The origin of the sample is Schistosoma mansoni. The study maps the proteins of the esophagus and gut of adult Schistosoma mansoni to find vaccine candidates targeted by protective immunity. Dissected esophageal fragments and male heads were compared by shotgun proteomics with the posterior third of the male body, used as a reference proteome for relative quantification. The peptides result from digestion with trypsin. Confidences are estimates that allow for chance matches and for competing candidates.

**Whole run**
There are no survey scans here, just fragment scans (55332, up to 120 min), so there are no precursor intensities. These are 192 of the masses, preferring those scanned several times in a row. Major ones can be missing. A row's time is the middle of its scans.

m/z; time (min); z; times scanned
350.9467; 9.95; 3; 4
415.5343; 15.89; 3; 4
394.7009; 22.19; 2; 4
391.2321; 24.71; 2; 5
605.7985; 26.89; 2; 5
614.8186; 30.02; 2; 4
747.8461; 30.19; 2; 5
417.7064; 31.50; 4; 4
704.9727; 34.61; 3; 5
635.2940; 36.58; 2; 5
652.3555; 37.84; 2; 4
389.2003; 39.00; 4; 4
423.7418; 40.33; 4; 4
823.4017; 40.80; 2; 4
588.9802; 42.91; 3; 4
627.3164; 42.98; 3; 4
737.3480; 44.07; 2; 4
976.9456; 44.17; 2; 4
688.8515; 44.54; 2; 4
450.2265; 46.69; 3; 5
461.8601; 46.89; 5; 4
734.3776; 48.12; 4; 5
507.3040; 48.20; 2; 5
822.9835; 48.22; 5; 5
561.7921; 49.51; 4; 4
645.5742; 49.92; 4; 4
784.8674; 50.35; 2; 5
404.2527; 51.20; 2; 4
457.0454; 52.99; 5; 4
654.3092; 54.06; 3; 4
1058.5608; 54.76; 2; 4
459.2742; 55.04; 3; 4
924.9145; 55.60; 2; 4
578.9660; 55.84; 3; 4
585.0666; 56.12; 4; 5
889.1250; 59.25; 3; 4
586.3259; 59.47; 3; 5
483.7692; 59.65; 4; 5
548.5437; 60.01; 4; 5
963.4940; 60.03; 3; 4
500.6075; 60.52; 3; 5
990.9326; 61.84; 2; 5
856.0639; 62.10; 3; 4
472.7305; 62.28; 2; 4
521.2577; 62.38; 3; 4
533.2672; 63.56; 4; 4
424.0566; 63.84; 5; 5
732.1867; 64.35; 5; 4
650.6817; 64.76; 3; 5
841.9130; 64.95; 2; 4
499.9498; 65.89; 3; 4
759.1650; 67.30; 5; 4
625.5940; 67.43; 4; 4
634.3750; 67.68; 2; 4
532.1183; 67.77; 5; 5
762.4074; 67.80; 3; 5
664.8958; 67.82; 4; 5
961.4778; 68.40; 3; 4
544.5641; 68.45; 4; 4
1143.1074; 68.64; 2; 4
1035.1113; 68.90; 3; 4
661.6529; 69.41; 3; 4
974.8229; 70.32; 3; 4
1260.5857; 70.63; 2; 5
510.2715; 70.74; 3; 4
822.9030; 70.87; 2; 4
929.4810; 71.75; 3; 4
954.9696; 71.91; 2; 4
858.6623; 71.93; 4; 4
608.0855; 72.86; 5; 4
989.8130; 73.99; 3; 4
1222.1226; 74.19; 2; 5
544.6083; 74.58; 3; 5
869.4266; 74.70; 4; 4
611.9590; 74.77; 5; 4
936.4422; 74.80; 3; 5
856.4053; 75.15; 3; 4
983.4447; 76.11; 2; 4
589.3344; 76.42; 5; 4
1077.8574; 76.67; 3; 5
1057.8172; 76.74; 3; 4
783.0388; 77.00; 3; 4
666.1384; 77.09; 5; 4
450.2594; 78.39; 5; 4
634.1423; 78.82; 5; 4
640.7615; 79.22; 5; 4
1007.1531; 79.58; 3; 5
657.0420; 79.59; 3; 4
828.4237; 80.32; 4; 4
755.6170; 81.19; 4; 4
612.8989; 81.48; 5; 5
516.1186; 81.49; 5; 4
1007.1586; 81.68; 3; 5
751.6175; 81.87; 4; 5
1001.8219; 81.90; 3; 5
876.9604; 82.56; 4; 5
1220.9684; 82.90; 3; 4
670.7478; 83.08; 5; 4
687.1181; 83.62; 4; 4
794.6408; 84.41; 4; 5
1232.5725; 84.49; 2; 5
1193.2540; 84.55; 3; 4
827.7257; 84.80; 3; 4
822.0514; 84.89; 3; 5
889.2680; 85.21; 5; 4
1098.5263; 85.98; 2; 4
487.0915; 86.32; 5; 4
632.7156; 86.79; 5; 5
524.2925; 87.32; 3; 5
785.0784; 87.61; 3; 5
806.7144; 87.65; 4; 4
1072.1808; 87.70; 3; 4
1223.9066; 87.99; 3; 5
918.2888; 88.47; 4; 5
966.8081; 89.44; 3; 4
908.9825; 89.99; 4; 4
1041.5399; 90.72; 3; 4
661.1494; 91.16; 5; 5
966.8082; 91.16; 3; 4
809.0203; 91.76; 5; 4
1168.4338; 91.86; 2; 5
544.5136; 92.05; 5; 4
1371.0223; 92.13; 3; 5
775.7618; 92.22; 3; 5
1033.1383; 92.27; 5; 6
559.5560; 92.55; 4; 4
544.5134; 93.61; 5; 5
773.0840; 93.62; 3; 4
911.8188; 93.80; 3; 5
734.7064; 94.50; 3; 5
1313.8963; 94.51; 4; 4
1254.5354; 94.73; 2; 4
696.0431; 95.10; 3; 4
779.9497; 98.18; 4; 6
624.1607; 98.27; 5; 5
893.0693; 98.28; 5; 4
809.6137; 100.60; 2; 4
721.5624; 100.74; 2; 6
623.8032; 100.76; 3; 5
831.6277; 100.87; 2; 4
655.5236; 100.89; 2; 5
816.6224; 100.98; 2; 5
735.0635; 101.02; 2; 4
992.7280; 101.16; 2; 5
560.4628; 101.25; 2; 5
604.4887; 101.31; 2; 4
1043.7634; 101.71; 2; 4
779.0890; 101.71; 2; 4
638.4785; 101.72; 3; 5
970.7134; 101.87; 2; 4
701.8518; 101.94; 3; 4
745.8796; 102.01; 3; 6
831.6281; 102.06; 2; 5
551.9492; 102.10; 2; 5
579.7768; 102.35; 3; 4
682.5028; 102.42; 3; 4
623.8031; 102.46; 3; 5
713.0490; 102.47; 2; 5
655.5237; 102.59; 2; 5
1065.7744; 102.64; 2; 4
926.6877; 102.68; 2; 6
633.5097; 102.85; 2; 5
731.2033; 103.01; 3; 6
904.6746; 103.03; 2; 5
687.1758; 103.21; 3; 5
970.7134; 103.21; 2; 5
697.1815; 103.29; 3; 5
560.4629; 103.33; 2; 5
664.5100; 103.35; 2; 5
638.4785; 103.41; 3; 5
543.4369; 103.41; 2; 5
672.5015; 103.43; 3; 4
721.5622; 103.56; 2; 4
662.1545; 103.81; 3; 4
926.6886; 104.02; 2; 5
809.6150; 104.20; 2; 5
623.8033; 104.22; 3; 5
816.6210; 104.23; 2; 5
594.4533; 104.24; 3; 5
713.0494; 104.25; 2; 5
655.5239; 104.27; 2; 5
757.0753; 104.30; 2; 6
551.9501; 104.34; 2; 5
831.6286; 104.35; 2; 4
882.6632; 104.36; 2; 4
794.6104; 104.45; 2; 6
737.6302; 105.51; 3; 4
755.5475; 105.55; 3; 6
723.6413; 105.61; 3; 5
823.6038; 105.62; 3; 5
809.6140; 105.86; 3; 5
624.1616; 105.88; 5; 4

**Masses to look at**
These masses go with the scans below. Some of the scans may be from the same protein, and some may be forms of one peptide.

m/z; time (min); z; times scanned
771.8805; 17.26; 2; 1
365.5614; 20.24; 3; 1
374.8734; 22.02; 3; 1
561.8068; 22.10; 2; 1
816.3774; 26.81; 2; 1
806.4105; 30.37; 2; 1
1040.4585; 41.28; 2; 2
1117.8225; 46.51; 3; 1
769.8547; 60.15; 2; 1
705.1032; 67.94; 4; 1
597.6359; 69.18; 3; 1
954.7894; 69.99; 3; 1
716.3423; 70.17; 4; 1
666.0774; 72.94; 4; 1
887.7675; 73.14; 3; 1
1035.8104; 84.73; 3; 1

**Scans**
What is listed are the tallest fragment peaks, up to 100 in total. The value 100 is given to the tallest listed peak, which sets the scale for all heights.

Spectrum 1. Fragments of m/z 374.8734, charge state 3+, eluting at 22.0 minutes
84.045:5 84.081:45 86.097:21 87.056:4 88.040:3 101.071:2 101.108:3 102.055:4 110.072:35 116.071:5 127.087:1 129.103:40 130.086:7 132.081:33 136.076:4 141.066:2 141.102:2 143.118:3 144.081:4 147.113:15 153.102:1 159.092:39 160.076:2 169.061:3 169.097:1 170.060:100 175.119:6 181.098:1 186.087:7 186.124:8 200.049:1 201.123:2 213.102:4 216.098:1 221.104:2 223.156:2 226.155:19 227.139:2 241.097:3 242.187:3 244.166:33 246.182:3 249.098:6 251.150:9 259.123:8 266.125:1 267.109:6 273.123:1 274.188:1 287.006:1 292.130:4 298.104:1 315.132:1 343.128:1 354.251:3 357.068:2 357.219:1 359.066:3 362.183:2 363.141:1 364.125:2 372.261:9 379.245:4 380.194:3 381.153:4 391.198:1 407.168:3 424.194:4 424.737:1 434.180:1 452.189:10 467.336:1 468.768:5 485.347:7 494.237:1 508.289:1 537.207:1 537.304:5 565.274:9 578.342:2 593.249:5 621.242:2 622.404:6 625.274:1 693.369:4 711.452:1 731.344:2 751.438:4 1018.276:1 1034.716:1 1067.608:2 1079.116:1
Assignments:
- 84.045: imm(E-H2O)
- 84.081: imm(K-NH3)
- 86.097: imm(L/I)
- 87.056: imm(N)
- 101.108: imm(K)
- 102.055: imm(E)
- 110.072: imm(H)
- 129.103: y1-H2O
- 130.086: y1-NH3
- 147.113: y1
- 159.092: imm(W)
- 226.155: y2-H2O
- 227.139: y2-NH3
- 244.166: y2
- 315.132: internal ANE
- 354.251: y3-H2O
- 362.183: internal EHL-H2O
- 363.141: internal NEH-H2O
- 372.261: y3
- 379.245: internal HLK
- 380.194: internal EHL
- 381.153: internal NEH
- 424.737: y7-NH3(2+)
- 452.189: internal ANEH
- 467.336: y4-H2O
- 468.768: y8(2+)
- 485.347: y4
- 494.237: internal NEHL
- 508.289: internal EHLK
- 621.242: b5-NH3
- 622.404: y5
Peptide call: WANEHLKPK
Est. probability: 99%
Source protein: Filamin (A0A3Q0KB95)

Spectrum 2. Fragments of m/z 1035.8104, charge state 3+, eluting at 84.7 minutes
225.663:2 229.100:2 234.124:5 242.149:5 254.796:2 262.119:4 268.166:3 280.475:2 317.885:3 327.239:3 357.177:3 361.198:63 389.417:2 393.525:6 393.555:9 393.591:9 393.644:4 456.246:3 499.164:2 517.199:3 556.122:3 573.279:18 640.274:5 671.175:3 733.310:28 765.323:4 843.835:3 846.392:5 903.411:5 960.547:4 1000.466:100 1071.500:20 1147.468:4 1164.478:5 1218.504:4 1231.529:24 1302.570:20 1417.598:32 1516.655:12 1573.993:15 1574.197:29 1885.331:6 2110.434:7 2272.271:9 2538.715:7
Assignments:
- 234.124: a2
- 242.149: internal GIA
- 262.119: b2
- 268.166: internal PGL
- 357.177: internal DGIA
- 361.198: y2
- 573.279: y4
- 640.274: internal PGLC(+57.02)PD
- 733.310: y5
- 765.323: b6
- 846.392: y6
- 903.411: y7
- 1000.466: y8
- 1071.500: y9
- 1147.468: b10-NH3
- 1164.478: b10
- 1218.504: b11-NH3
- 1231.529: y10
- 1302.570: y11
- 1417.598: y12
- 1516.655: y13
Peptide call: NFTTDWNDGIAIGALVDAC(+57.02)APGLC(+57.02)PDWR
Est. probability: 99%
Source protein: Filamin (A0A3Q0KB95)

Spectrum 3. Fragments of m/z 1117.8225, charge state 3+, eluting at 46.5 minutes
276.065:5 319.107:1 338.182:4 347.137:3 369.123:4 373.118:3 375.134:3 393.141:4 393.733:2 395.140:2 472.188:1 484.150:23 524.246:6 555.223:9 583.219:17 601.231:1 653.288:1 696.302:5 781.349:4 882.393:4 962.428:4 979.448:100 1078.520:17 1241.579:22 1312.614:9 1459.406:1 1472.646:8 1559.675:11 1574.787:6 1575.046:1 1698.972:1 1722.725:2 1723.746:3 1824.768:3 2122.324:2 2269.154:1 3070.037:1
Assignments:
- 276.065: internal C(+57.02)D
- 319.107: internal SC(+57.02)A
- 338.182: y2
- 369.123: b3-H2O
- 373.118: internal PC(+57.02)D
- 375.134: internal C(+57.02)DV
- 395.140: internal C(+57.02)AY
- 472.188: internal PC(+57.02)DV
- 484.150: b4-H2O
- 524.246: y4
- 583.219: b5-H2O
- 601.231: b5
- 653.288: y5
- 696.302: b6-H2O
- 781.349: y6
- 882.393: y7
- 962.428: y8-NH3
- 979.448: y8
- 1078.520: y9
- 1241.579: y10
- 1312.614: y11
- 1472.646: y12
- 1559.675: y13
- 1722.725: y14
Peptide call: EPC(+57.02)DVLSNNDKQQTYSC(+57.02)AYVPTQEGEYR
Est. probability: 90%
Source protein: Filamin (A0A3Q0KB95)

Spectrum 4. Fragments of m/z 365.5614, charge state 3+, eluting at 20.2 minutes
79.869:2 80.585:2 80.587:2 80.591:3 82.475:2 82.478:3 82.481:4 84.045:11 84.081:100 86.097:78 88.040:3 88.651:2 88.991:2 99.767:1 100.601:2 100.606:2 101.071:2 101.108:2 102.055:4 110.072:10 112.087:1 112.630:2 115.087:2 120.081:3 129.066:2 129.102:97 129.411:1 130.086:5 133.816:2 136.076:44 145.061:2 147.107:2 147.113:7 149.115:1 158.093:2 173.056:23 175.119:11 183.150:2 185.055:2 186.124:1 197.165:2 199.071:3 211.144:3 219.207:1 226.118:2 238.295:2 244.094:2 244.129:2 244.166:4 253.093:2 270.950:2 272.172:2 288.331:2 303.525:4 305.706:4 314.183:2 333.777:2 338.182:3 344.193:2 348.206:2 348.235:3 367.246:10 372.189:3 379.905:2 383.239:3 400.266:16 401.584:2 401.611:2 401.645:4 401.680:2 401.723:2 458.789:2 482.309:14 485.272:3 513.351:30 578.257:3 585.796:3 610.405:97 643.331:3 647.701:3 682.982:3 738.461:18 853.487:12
Assignments:
- 84.081: imm(K-NH3)
- 86.097: imm(L/I)
- 88.040: imm(D)
- 101.108: imm(K)
- 112.087: imm(R-NH3)
- 129.102: y1-H2O
- 130.086: y1-NH3
- 147.113: y1
- 226.118: internal GAP
- 244.094: internal DGA
- 244.166: y2
- 305.706: y5(2+)
- 348.206: b7(2+)
- 367.246: internal PLR
- 372.189: internal KDGA
- 383.239: y3-NH3
- 400.266: y3
- 485.272: b5
- 513.351: y4
- 610.405: y5
- 738.461: y7
- 853.487: y8
Peptide call: LKDGAPLRPK
Est. probability: 99%
Source protein: Filamin (A0A3Q0KB95)

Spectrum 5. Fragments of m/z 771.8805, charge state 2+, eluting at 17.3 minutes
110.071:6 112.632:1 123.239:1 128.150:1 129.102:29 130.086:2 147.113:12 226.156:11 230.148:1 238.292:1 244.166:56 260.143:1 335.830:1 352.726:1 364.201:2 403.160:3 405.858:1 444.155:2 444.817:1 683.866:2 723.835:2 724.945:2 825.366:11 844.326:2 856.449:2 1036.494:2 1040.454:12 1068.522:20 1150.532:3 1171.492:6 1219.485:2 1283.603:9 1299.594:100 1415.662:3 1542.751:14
Assignments:
- 129.102: y1-H2O
- 130.086: y1-NH3
- 147.113: y1
- 226.156: y2-H2O
- 244.166: y2
- 260.143: b2
- 444.155: internal PAC(+57.02)D
- 856.449: b7
- 1068.522: y9
- 1283.603: y11
- 1299.594: b11
- 1542.751: prec
Peptide call: KMSQPQRPAC(+57.02)DPK
Est. probability: 90%
Source protein: Filamin (A0A3Q0KB95)

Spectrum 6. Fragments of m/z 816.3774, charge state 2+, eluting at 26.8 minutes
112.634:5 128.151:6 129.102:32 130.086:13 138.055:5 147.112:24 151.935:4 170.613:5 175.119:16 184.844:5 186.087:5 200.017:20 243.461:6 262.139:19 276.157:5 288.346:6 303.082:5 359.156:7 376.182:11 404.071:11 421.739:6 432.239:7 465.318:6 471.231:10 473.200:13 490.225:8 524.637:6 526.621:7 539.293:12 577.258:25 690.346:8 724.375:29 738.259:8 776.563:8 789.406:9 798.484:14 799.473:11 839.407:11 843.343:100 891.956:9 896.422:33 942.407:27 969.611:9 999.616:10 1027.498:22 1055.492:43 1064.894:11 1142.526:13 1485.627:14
Assignments:
- 129.102: y1-H2O
- 130.086: y1-NH3
- 147.112: y1
- 186.087: b2
- 262.139: y2
- 359.156: y3-NH3
- 376.182: y3
- 471.231: b4
- 473.200: y4-NH3
- 490.225: y4
- 577.258: y5
- 690.346: y6
- 789.406: y7
- 843.343: b7
- 942.407: b8
- 1027.498: a9
- 1055.492: b9
- 1142.526: b10
- 1485.627: b13
Peptide call: GQREPC(+57.02)DVLSNNDK
Est. probability: 99%
Source protein: Filamin (A0A3Q0KB95)

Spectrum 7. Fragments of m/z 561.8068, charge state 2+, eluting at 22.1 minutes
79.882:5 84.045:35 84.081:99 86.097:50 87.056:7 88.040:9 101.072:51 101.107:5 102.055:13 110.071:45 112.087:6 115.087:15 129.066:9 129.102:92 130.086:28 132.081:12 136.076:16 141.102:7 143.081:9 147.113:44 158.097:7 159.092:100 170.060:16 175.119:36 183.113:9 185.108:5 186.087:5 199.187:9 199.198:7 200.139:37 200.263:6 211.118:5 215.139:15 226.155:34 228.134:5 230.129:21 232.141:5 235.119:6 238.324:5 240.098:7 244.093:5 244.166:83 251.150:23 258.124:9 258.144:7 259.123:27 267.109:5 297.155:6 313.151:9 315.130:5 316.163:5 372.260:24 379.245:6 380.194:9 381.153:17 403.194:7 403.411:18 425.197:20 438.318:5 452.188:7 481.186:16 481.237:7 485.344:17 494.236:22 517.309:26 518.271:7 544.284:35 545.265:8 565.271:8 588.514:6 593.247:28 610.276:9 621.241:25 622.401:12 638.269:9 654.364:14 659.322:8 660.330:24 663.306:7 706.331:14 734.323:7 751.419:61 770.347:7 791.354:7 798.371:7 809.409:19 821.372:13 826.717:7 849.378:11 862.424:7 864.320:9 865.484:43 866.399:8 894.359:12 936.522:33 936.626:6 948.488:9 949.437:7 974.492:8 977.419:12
The same neutral mass as scan 1, in a different charge state and at about the same time. The peaks in common include scan 1's y1, y2, y3, y4 and y5.
Assignments:
- 84.045: imm(E-H2O)
- 84.081: imm(K-NH3)
- 86.097: imm(L/I)
- 87.056: imm(N)
- 101.107: imm(K)
- 102.055: imm(E)
- 110.071: imm(H)
- 129.102: y1-H2O
- 130.086: y1-NH3
- 147.113: y1
- 159.092: imm(W)
- 226.155: y2-H2O
- 230.129: a2
- 244.166: y2
- 258.124: b2
- 315.130: internal ANE
- 372.260: y3
- 379.245: internal HLK
- 380.194: internal EHL
- 381.153: internal NEH
- 452.188: internal ANEH
- 485.344: y4
- 494.236: internal NEHL
- 610.276: a5
- 621.241: b5-NH3
- 622.401: y5
- 638.269: b5
- 734.323: b6-NH3
- 862.424: b7-NH3
- 865.484: y7
- 936.522: y8
Peptide call: WANEHLKPK
Est. probability: 99%
Source protein: Filamin (A0A3Q0KB95)

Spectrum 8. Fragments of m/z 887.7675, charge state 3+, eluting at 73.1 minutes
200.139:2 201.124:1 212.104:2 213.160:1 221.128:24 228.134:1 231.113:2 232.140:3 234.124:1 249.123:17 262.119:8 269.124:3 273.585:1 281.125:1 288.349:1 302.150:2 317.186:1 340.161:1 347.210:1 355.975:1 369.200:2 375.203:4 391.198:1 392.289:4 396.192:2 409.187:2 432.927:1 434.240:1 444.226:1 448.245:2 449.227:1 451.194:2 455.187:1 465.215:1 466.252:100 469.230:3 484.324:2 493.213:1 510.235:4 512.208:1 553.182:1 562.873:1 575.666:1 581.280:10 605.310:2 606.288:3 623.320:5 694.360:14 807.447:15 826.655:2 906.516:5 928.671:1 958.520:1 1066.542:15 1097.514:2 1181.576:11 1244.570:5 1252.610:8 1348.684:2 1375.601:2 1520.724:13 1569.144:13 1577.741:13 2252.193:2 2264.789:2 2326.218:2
Assignments:
- 200.139: internal NI-CO
- 212.104: internal GPG
- 213.160: internal VI
- 221.128: a2
- 228.134: internal NI
- 231.113: b2-H2O
- 232.140: y2
- 234.124: internal FN-CO
- 249.123: b2
- 262.119: internal FN
- 269.124: internal PGN
- 340.161: internal PGNA
- 369.200: y3
- 375.203: internal FNI
- 391.198: internal FTAA
- 396.192: b3
- 409.187: internal FFN
- 449.227: y4-NH3
- 455.187: internal PGNAD
- 466.252: y4
- 493.213: b4-NH3
- 510.235: b4
- 581.280: y5
- 605.310: b5-H2O
- 606.288: b5-NH3
- 623.320: b5
- 694.360: y6
- 807.447: y7
- 906.516: y8
- 1066.542: y9
- 1181.576: y10
- 1252.610: y11
- 1520.724: y14
- 1577.741: y15
Peptide call: TFFNIFTAAAGPGNADC(+57.02)VILDPHGR
Est. probability: 99%
Source protein: Filamin (A0A3Q0KB95)

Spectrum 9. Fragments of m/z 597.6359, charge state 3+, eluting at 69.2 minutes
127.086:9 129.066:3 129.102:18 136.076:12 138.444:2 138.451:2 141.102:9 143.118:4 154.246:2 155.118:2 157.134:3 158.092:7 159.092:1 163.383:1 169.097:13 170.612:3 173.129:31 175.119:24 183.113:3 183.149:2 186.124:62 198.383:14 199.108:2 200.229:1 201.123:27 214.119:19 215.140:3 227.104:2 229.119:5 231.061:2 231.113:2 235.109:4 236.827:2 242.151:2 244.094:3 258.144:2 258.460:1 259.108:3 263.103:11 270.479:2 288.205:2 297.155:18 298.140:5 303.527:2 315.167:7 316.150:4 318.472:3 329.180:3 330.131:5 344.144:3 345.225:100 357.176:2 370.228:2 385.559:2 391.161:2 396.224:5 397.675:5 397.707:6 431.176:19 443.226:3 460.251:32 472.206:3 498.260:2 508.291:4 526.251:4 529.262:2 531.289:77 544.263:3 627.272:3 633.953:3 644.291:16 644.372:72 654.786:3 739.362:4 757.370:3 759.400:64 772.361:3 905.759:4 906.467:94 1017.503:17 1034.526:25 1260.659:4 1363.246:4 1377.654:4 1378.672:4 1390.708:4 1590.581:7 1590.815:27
Assignments:
- 158.092: y1-NH3
- 173.129: internal VT-CO
- 175.119: y1
- 183.113: internal VT-H2O
- 186.124: a2
- 201.123: internal VT
- 214.119: b2
- 229.119: internal DL
- 231.061: internal DD
- 235.109: internal FD-CO
- 242.151: internal LQ
- 244.094: internal ADG
- 263.103: internal FD
- 288.205: y2
- 297.155: b3-H2O
- 298.140: b3-NH3
- 315.167: b3
- 316.150: internal TVD
- 330.131: internal VDD
- 344.144: internal DDL
- 345.225: y3
- 357.176: internal DLQ
- 391.161: internal QFD
- 396.224: b4-H2O
- 431.176: internal TVDD
- 443.226: y4-NH3
- 460.251: y4
- 472.206: internal DDLQ
- 529.262: b5
- 531.289: y5
- 644.291: b6
- 644.372: y6
- 739.362: b7-H2O
- 757.370: b7
- 759.400: y7
- 906.467: y8
- 1017.503: y9-NH3
- 1034.526: y9
- 1377.654: y12
Peptide call: NVTVDDLQFDLADGLR
Est. probability: 99%
Source protein: Filamin (A0A3Q0KB95)

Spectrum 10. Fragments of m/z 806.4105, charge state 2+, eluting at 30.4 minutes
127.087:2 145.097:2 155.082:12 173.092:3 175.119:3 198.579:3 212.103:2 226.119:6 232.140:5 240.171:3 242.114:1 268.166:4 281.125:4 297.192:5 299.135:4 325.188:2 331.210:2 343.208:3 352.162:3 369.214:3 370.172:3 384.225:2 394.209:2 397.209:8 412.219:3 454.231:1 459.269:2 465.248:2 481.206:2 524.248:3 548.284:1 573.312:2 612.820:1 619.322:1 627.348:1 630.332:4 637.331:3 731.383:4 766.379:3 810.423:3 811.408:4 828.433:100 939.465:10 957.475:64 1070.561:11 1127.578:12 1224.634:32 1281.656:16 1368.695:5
Assignments:
- 145.097: a2
- 155.082: b2-H2O
- 173.092: b2
- 175.119: y1
- 212.103: internal GPG
- 226.119: b3-H2O
- 232.140: y2
- 242.114: internal SGP
- 268.166: internal PGI
- 299.135: internal SGPG
- 325.188: internal GPGI
- 331.210: y3
- 370.172: b5-H2O
- 397.209: internal PGIE
- 459.269: y4
- 524.248: b7-H2O
- 573.312: y5
- 612.820: y12(2+)
- 630.332: y6
- 637.331: b8-H2O
- 731.383: y7
- 766.379: b9-H2O
- 810.423: y8-H2O
- 811.408: y8-NH3
- 828.433: y8
- 939.465: y9-H2O
- 957.475: y9
- 1070.561: y10
- 1127.578: y11
- 1224.634: y12
- 1281.656: y13
- 1368.695: y14
Peptide call: ATASGPGIEPTGNQVGR
Est. probability: 99%
Source protein: Filamin (A0A3Q0KB95)

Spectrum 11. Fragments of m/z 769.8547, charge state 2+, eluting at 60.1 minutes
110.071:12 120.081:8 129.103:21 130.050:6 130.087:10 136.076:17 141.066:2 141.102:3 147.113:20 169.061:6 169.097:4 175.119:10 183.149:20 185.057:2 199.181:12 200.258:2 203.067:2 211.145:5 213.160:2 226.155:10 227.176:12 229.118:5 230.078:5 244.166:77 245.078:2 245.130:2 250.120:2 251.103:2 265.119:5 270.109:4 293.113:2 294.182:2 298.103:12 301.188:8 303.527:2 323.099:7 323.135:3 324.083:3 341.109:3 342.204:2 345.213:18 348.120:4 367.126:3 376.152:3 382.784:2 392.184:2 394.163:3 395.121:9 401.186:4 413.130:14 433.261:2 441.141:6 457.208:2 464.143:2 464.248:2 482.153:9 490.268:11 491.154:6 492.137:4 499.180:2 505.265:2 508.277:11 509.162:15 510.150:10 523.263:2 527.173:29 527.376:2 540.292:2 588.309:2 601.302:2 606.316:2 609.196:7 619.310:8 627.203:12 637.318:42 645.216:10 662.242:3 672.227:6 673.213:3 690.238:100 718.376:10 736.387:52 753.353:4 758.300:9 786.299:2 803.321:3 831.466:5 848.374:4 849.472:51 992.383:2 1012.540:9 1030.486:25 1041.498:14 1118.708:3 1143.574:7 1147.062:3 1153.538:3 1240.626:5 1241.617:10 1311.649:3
Assignments:
- 129.103: y1-H2O
- 130.087: y1-NH3
- 136.076: imm(Y)
- 141.066: a2
- 147.113: y1
- 169.061: b2
- 213.160: internal LV
- 226.155: y2-H2O
- 229.118: internal VE
- 230.078: internal DN
- 244.166: y2
- 245.078: internal ED
- 265.119: internal YT
- 270.109: a3
- 293.113: internal EY
- 298.103: b3
- 342.204: internal LVE
- 345.213: y3
- 376.152: internal EYT-H2O
- 392.184: internal VEY
- 394.163: internal EYT
- 395.121: b4-H2O
- 413.130: b4
- 490.268: y4-H2O
- 499.180: a5
- 505.265: internal YLVE
- 508.277: y4
- 509.162: b5-H2O
- 510.150: b5-NH3
- 527.173: b5
- 619.310: y5-H2O
- 637.318: y5
- 662.242: a6
- 672.227: b6-H2O
- 673.213: b6-NH3
- 690.238: b6
- 718.376: y6-H2O
- 736.387: y6
- 786.299: b7-NH3
- 803.321: b7
- 831.466: y7-H2O
- 849.472: y7
- 1012.540: y8
Peptide call: (-17.03)-QGEDNYLVEYTPK
Est. probability: 99%
Source protein: Filamin (A0A3Q0KB95)

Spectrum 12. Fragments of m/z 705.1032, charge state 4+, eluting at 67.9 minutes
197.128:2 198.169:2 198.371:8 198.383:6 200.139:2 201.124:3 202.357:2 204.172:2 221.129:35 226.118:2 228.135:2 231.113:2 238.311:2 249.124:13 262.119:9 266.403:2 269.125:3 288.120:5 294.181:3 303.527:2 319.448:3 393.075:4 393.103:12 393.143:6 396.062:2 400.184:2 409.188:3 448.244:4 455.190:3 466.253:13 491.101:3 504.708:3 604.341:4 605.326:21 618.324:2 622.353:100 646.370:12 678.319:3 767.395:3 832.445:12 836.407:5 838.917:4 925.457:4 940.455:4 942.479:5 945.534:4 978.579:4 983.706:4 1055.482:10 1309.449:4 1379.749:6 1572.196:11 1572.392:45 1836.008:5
Assignments:
- 200.139: internal NI-CO
- 221.129: a2
- 226.118: internal AGP
- 228.135: internal NI
- 231.113: b2-H2O
- 249.124: b2
- 262.119: internal FN
- 269.125: internal PGN
- 409.188: internal FFN
- 448.244: internal PHGR
- 455.190: internal PGNAD
- 605.326: y5-NH3
- 622.353: y5
- 832.445: y7-H2O
- 838.917: y15(2+)
- 925.457: b8-NH3
- 942.479: b8
- 945.534: y8-H2O
Peptide call: TFFNIFTAAAGPGNADC(+57.02)VILDPHGRR
Est. probability: 60%
Source protein: Filamin (A0A3Q0KB95), if the peptide is right

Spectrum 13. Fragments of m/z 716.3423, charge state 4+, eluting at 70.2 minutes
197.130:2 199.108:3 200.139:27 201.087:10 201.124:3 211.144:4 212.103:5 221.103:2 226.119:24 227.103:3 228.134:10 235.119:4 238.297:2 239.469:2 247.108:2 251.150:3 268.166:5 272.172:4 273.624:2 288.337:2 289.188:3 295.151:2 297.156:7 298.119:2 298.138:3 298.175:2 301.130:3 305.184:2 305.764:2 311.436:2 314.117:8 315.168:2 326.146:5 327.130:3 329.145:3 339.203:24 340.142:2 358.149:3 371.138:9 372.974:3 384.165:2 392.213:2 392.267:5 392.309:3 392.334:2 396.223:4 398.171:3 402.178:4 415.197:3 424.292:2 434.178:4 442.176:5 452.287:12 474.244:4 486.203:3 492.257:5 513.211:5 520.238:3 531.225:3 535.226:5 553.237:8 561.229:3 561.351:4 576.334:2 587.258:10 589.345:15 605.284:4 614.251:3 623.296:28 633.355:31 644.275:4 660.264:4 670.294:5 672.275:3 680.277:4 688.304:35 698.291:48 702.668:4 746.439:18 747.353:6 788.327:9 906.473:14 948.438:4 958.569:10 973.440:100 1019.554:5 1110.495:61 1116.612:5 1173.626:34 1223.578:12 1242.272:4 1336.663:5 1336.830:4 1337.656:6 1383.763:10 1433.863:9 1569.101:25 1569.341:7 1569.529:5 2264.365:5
Assignments:
- 201.087: b2
- 272.172: y2
- 314.117: b3-H2O
- 329.145: internal AEQ
- 339.203: internal PQL
- 371.138: b4-H2O
- 415.197: internal WLD
- 442.176: b5-H2O
- 452.287: internal PQLI
- 513.211: b6-H2O
- 531.225: b6
- 589.345: internal PQLIH
- 660.264: b7
- 747.353: y6
- 788.327: b8
- 973.440: y8
- 1110.495: y9
- 1223.578: y10
- 1336.663: y11
- 1337.656: y11+i
Peptide call: EAMGAAEQWLDVPQLIHPEEMTNPR
Est. probability: 90%
Source protein: Filamin (A0A3Q0KB95)
Probable second peptide in the scan: HGPSLMPGGNPEAWPHIKPIFQAIAAK [z=4] - y3 289.188, b5 492.257, b6 623.296, b10 948.438, y9 958.569, y13 1433.863

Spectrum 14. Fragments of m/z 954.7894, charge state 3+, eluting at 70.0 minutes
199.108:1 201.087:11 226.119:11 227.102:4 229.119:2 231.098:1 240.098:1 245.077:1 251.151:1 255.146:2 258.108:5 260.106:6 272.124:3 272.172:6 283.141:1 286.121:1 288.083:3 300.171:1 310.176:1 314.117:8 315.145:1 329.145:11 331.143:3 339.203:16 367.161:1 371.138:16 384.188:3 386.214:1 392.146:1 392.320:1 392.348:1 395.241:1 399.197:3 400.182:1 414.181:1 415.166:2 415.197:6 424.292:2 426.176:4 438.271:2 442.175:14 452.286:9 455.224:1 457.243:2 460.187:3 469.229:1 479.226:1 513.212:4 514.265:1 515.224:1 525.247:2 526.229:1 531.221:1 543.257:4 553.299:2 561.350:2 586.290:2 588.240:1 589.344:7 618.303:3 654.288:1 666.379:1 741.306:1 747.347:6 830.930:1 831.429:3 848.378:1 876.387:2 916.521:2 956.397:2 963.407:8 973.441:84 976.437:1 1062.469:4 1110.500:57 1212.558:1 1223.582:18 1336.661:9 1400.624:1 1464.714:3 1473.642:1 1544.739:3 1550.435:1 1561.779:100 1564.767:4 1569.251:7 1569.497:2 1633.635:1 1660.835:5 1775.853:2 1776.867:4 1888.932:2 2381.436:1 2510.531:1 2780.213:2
The same neutral mass as scan 13, in a different charge state and at about the same time. Recurring here: scan 13's b2, b6, y2, y6, y8, y9, y10 and y11.
Assignments:
- 199.108: internal PE-CO
- 201.087: b2
- 226.119: internal PQ
- 227.102: internal PE
- 229.119: internal LD
- 240.098: internal EQ-H2O
- 251.151: internal IH
- 255.146: y2-NH3
- 258.108: internal EQ
- 260.106: internal AMG
- 272.124: internal AAE
- 272.172: y2
- 300.171: internal WL
- 314.117: b3-H2O
- 315.145: internal QW
- 329.145: internal AEQ
- 331.143: internal AMGA
- 339.203: internal PQL
- 371.138: b4-H2O
- 386.214: y3
- 400.182: internal AAEQ
- 415.197: internal WLD
- 438.271: internal VPQL
- 442.175: b5-H2O
- 452.286: internal PQLI
- 460.187: b5
- 513.212: b6-H2O
- 514.265: internal WLDV
- 515.224: internal AEQW
- 531.221: b6
- 543.257: internal QWLD
- 589.344: internal PQLIH
- 618.303: y5
- 747.347: y6
- 830.930: y14(2+)
- 876.387: y7
- 956.397: b9-H2O
- 973.441: y8
- 1110.500: y9
- 1223.582: y10
- 1336.661: y11
- 1464.714: y12
- 1544.739: y13-NH3
- 1561.779: y13
- 1660.835: y14
- 1775.853: y15
- 1776.867: y15+i
- 1888.932: y16
Peptide call: EAMGAAEQWLDVPQLIHPEEMTNPR
Est. probability: 99%
Source protein: Filamin (A0A3Q0KB95)

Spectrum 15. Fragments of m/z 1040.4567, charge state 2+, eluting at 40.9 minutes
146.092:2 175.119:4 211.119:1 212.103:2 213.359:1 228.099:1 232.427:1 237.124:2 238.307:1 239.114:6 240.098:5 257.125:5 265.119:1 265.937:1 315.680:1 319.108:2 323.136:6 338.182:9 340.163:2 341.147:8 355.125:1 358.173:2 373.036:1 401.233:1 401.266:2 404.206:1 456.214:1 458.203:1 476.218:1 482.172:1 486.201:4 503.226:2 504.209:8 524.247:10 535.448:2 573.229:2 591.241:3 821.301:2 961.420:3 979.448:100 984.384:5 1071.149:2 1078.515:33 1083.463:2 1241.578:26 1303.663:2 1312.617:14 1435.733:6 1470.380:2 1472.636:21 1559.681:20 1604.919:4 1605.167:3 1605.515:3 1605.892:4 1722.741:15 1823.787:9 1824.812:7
Relative to scan 3, the neutral mass is about 1271.55 Da lighter. Shared peaks include that scan's y4, y8, y9, y10, y11, y12, y13 and y14.
Assignments:
- 175.119: y1
- 237.124: internal TY-CO
- 239.114: b2-H2O
- 240.098: b2-NH3
- 257.125: b2
- 265.119: internal TY
- 319.108: internal SC(+57.02)A
- 338.182: y2
- 340.163: b3-H2O
- 341.147: b3-NH3
- 358.173: b3
- 482.172: internal YSC(+57.02)A
- 503.226: b4-H2O
- 504.209: b4-NH3
- 524.247: y4
- 591.241: b5-NH3
- 979.448: y8
- 984.384: b8-H2O
- 1078.515: y9
- 1083.463: b9-H2O
- 1241.578: y10
- 1312.617: y11
- 1472.636: y12
- 1559.681: y13
- 1722.741: y14
- 1823.787: y15
Peptide call: QQTYSC(+57.02)AYVPTQEGEYR
Est. probability: 99%
Source protein: Filamin (A0A3Q0KB95)

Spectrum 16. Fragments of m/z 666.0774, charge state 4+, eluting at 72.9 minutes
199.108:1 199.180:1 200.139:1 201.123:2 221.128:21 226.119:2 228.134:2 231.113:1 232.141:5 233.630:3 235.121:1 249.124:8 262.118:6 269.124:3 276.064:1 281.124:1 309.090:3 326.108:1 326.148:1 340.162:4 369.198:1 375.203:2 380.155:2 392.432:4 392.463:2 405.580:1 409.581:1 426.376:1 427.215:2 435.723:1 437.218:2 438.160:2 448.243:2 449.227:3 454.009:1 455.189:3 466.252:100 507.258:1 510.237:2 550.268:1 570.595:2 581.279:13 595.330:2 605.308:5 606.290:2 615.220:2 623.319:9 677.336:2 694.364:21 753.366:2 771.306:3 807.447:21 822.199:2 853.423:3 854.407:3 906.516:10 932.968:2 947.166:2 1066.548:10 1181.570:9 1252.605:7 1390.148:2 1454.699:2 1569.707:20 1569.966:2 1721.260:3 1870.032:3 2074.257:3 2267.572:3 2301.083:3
The same neutral mass as scan 8, in a different charge state and at about the same time. Recurring here: scan 8's y4, y5, y6, y7, y8, y9, y10 and y11.
Assignments:
- 200.139: internal NI-CO
- 221.128: a2
- 226.119: internal AGP
- 228.134: internal NI
- 231.113: b2-H2O
- 232.141: y2
- 233.630: y4(2+)
- 235.121: internal PH
- 249.124: b2
- 262.118: internal FN
- 269.124: internal PGN
- 276.064: internal DC(+57.02)
- 326.148: internal GPGN
- 340.162: internal PGNA
- 369.198: y3
- 375.203: internal FNI
- 448.243: y4-H2O
- 449.227: y4-NH3
- 455.189: internal PGNAD
- 466.252: y4
- 510.237: b4
- 550.268: y16(3+)
- 581.279: y5
- 605.308: b5-H2O
- 606.290: b5-NH3
- 615.220: internal PGNADC(+57.02)
- 623.319: b5
- 677.336: y6-NH3
- 694.364: y6
- 753.366: b6-NH3
- 807.447: y7
- 853.423: b7-H2O
- 854.407: b7-NH3
- 906.516: y8
- 1066.548: y9
- 1181.570: y10
- 1252.605: y11
Peptide call: TFFNIFTAAAGPGNADC(+57.02)VILDPHGR
Est. probability: 99%
Source protein: Filamin (A0A3Q0KB95)

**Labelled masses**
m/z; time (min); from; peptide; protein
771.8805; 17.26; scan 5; KMSQPQRPAC(+57.02)DPK; Filamin (A0A3Q0KB95)
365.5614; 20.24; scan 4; LKDGAPLRPK; Filamin (A0A3Q0KB95)
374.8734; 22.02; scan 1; WANEHLKPK; Filamin (A0A3Q0KB95)
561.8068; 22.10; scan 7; WANEHLKPK; Filamin (A0A3Q0KB95)
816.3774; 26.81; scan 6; GQREPC(+57.02)DVLSNNDK; Filamin (A0A3Q0KB95)
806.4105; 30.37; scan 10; ATASGPGIEPTGNQVGR; Filamin (A0A3Q0KB95)
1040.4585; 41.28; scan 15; QQTYSC(+57.02)AYVPTQEGEYR; Filamin (A0A3Q0KB95)
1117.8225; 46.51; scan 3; EPC(+57.02)DVLSNNDKQQTYSC(+57.02)AYVPTQEGEYR; Filamin (A0A3Q0KB95)
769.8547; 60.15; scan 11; (-17.03)-QGEDNYLVEYTPK; Filamin (A0A3Q0KB95)
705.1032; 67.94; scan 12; TFFNIFTAAAGPGNADC(+57.02)VILDPHGRR (uncertain); Filamin (A0A3Q0KB95), if the peptide is right
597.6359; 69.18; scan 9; NVTVDDLQFDLADGLR; Filamin (A0A3Q0KB95)
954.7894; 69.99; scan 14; EAMGAAEQWLDVPQLIHPEEMTNPR; Filamin (A0A3Q0KB95)
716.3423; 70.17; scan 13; EAMGAAEQWLDVPQLIHPEEMTNPR; Filamin (A0A3Q0KB95)
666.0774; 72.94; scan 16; TFFNIFTAAAGPGNADC(+57.02)VILDPHGR; Filamin (A0A3Q0KB95)
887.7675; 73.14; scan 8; TFFNIFTAAAGPGNADC(+57.02)VILDPHGR; Filamin (A0A3Q0KB95)
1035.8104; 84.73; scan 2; NFTTDWNDGIAIGALVDAC(+57.02)APGLC(+57.02)PDWR; Filamin (A0A3Q0KB95)

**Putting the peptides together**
- Scans 1, 2, 3, 4, 5, 6, 7, 8, 9, 10, 11, 13, 14, 15 and 16: 12 peptides of Filamin (A0A3Q0KB95). These scans cover residues 42-66, 177-204, 217-241, 259-268, 315-345, 374-390, 392-416, 427-439 and 493-505 of its 2483 residues. Scan 12 may belong here too.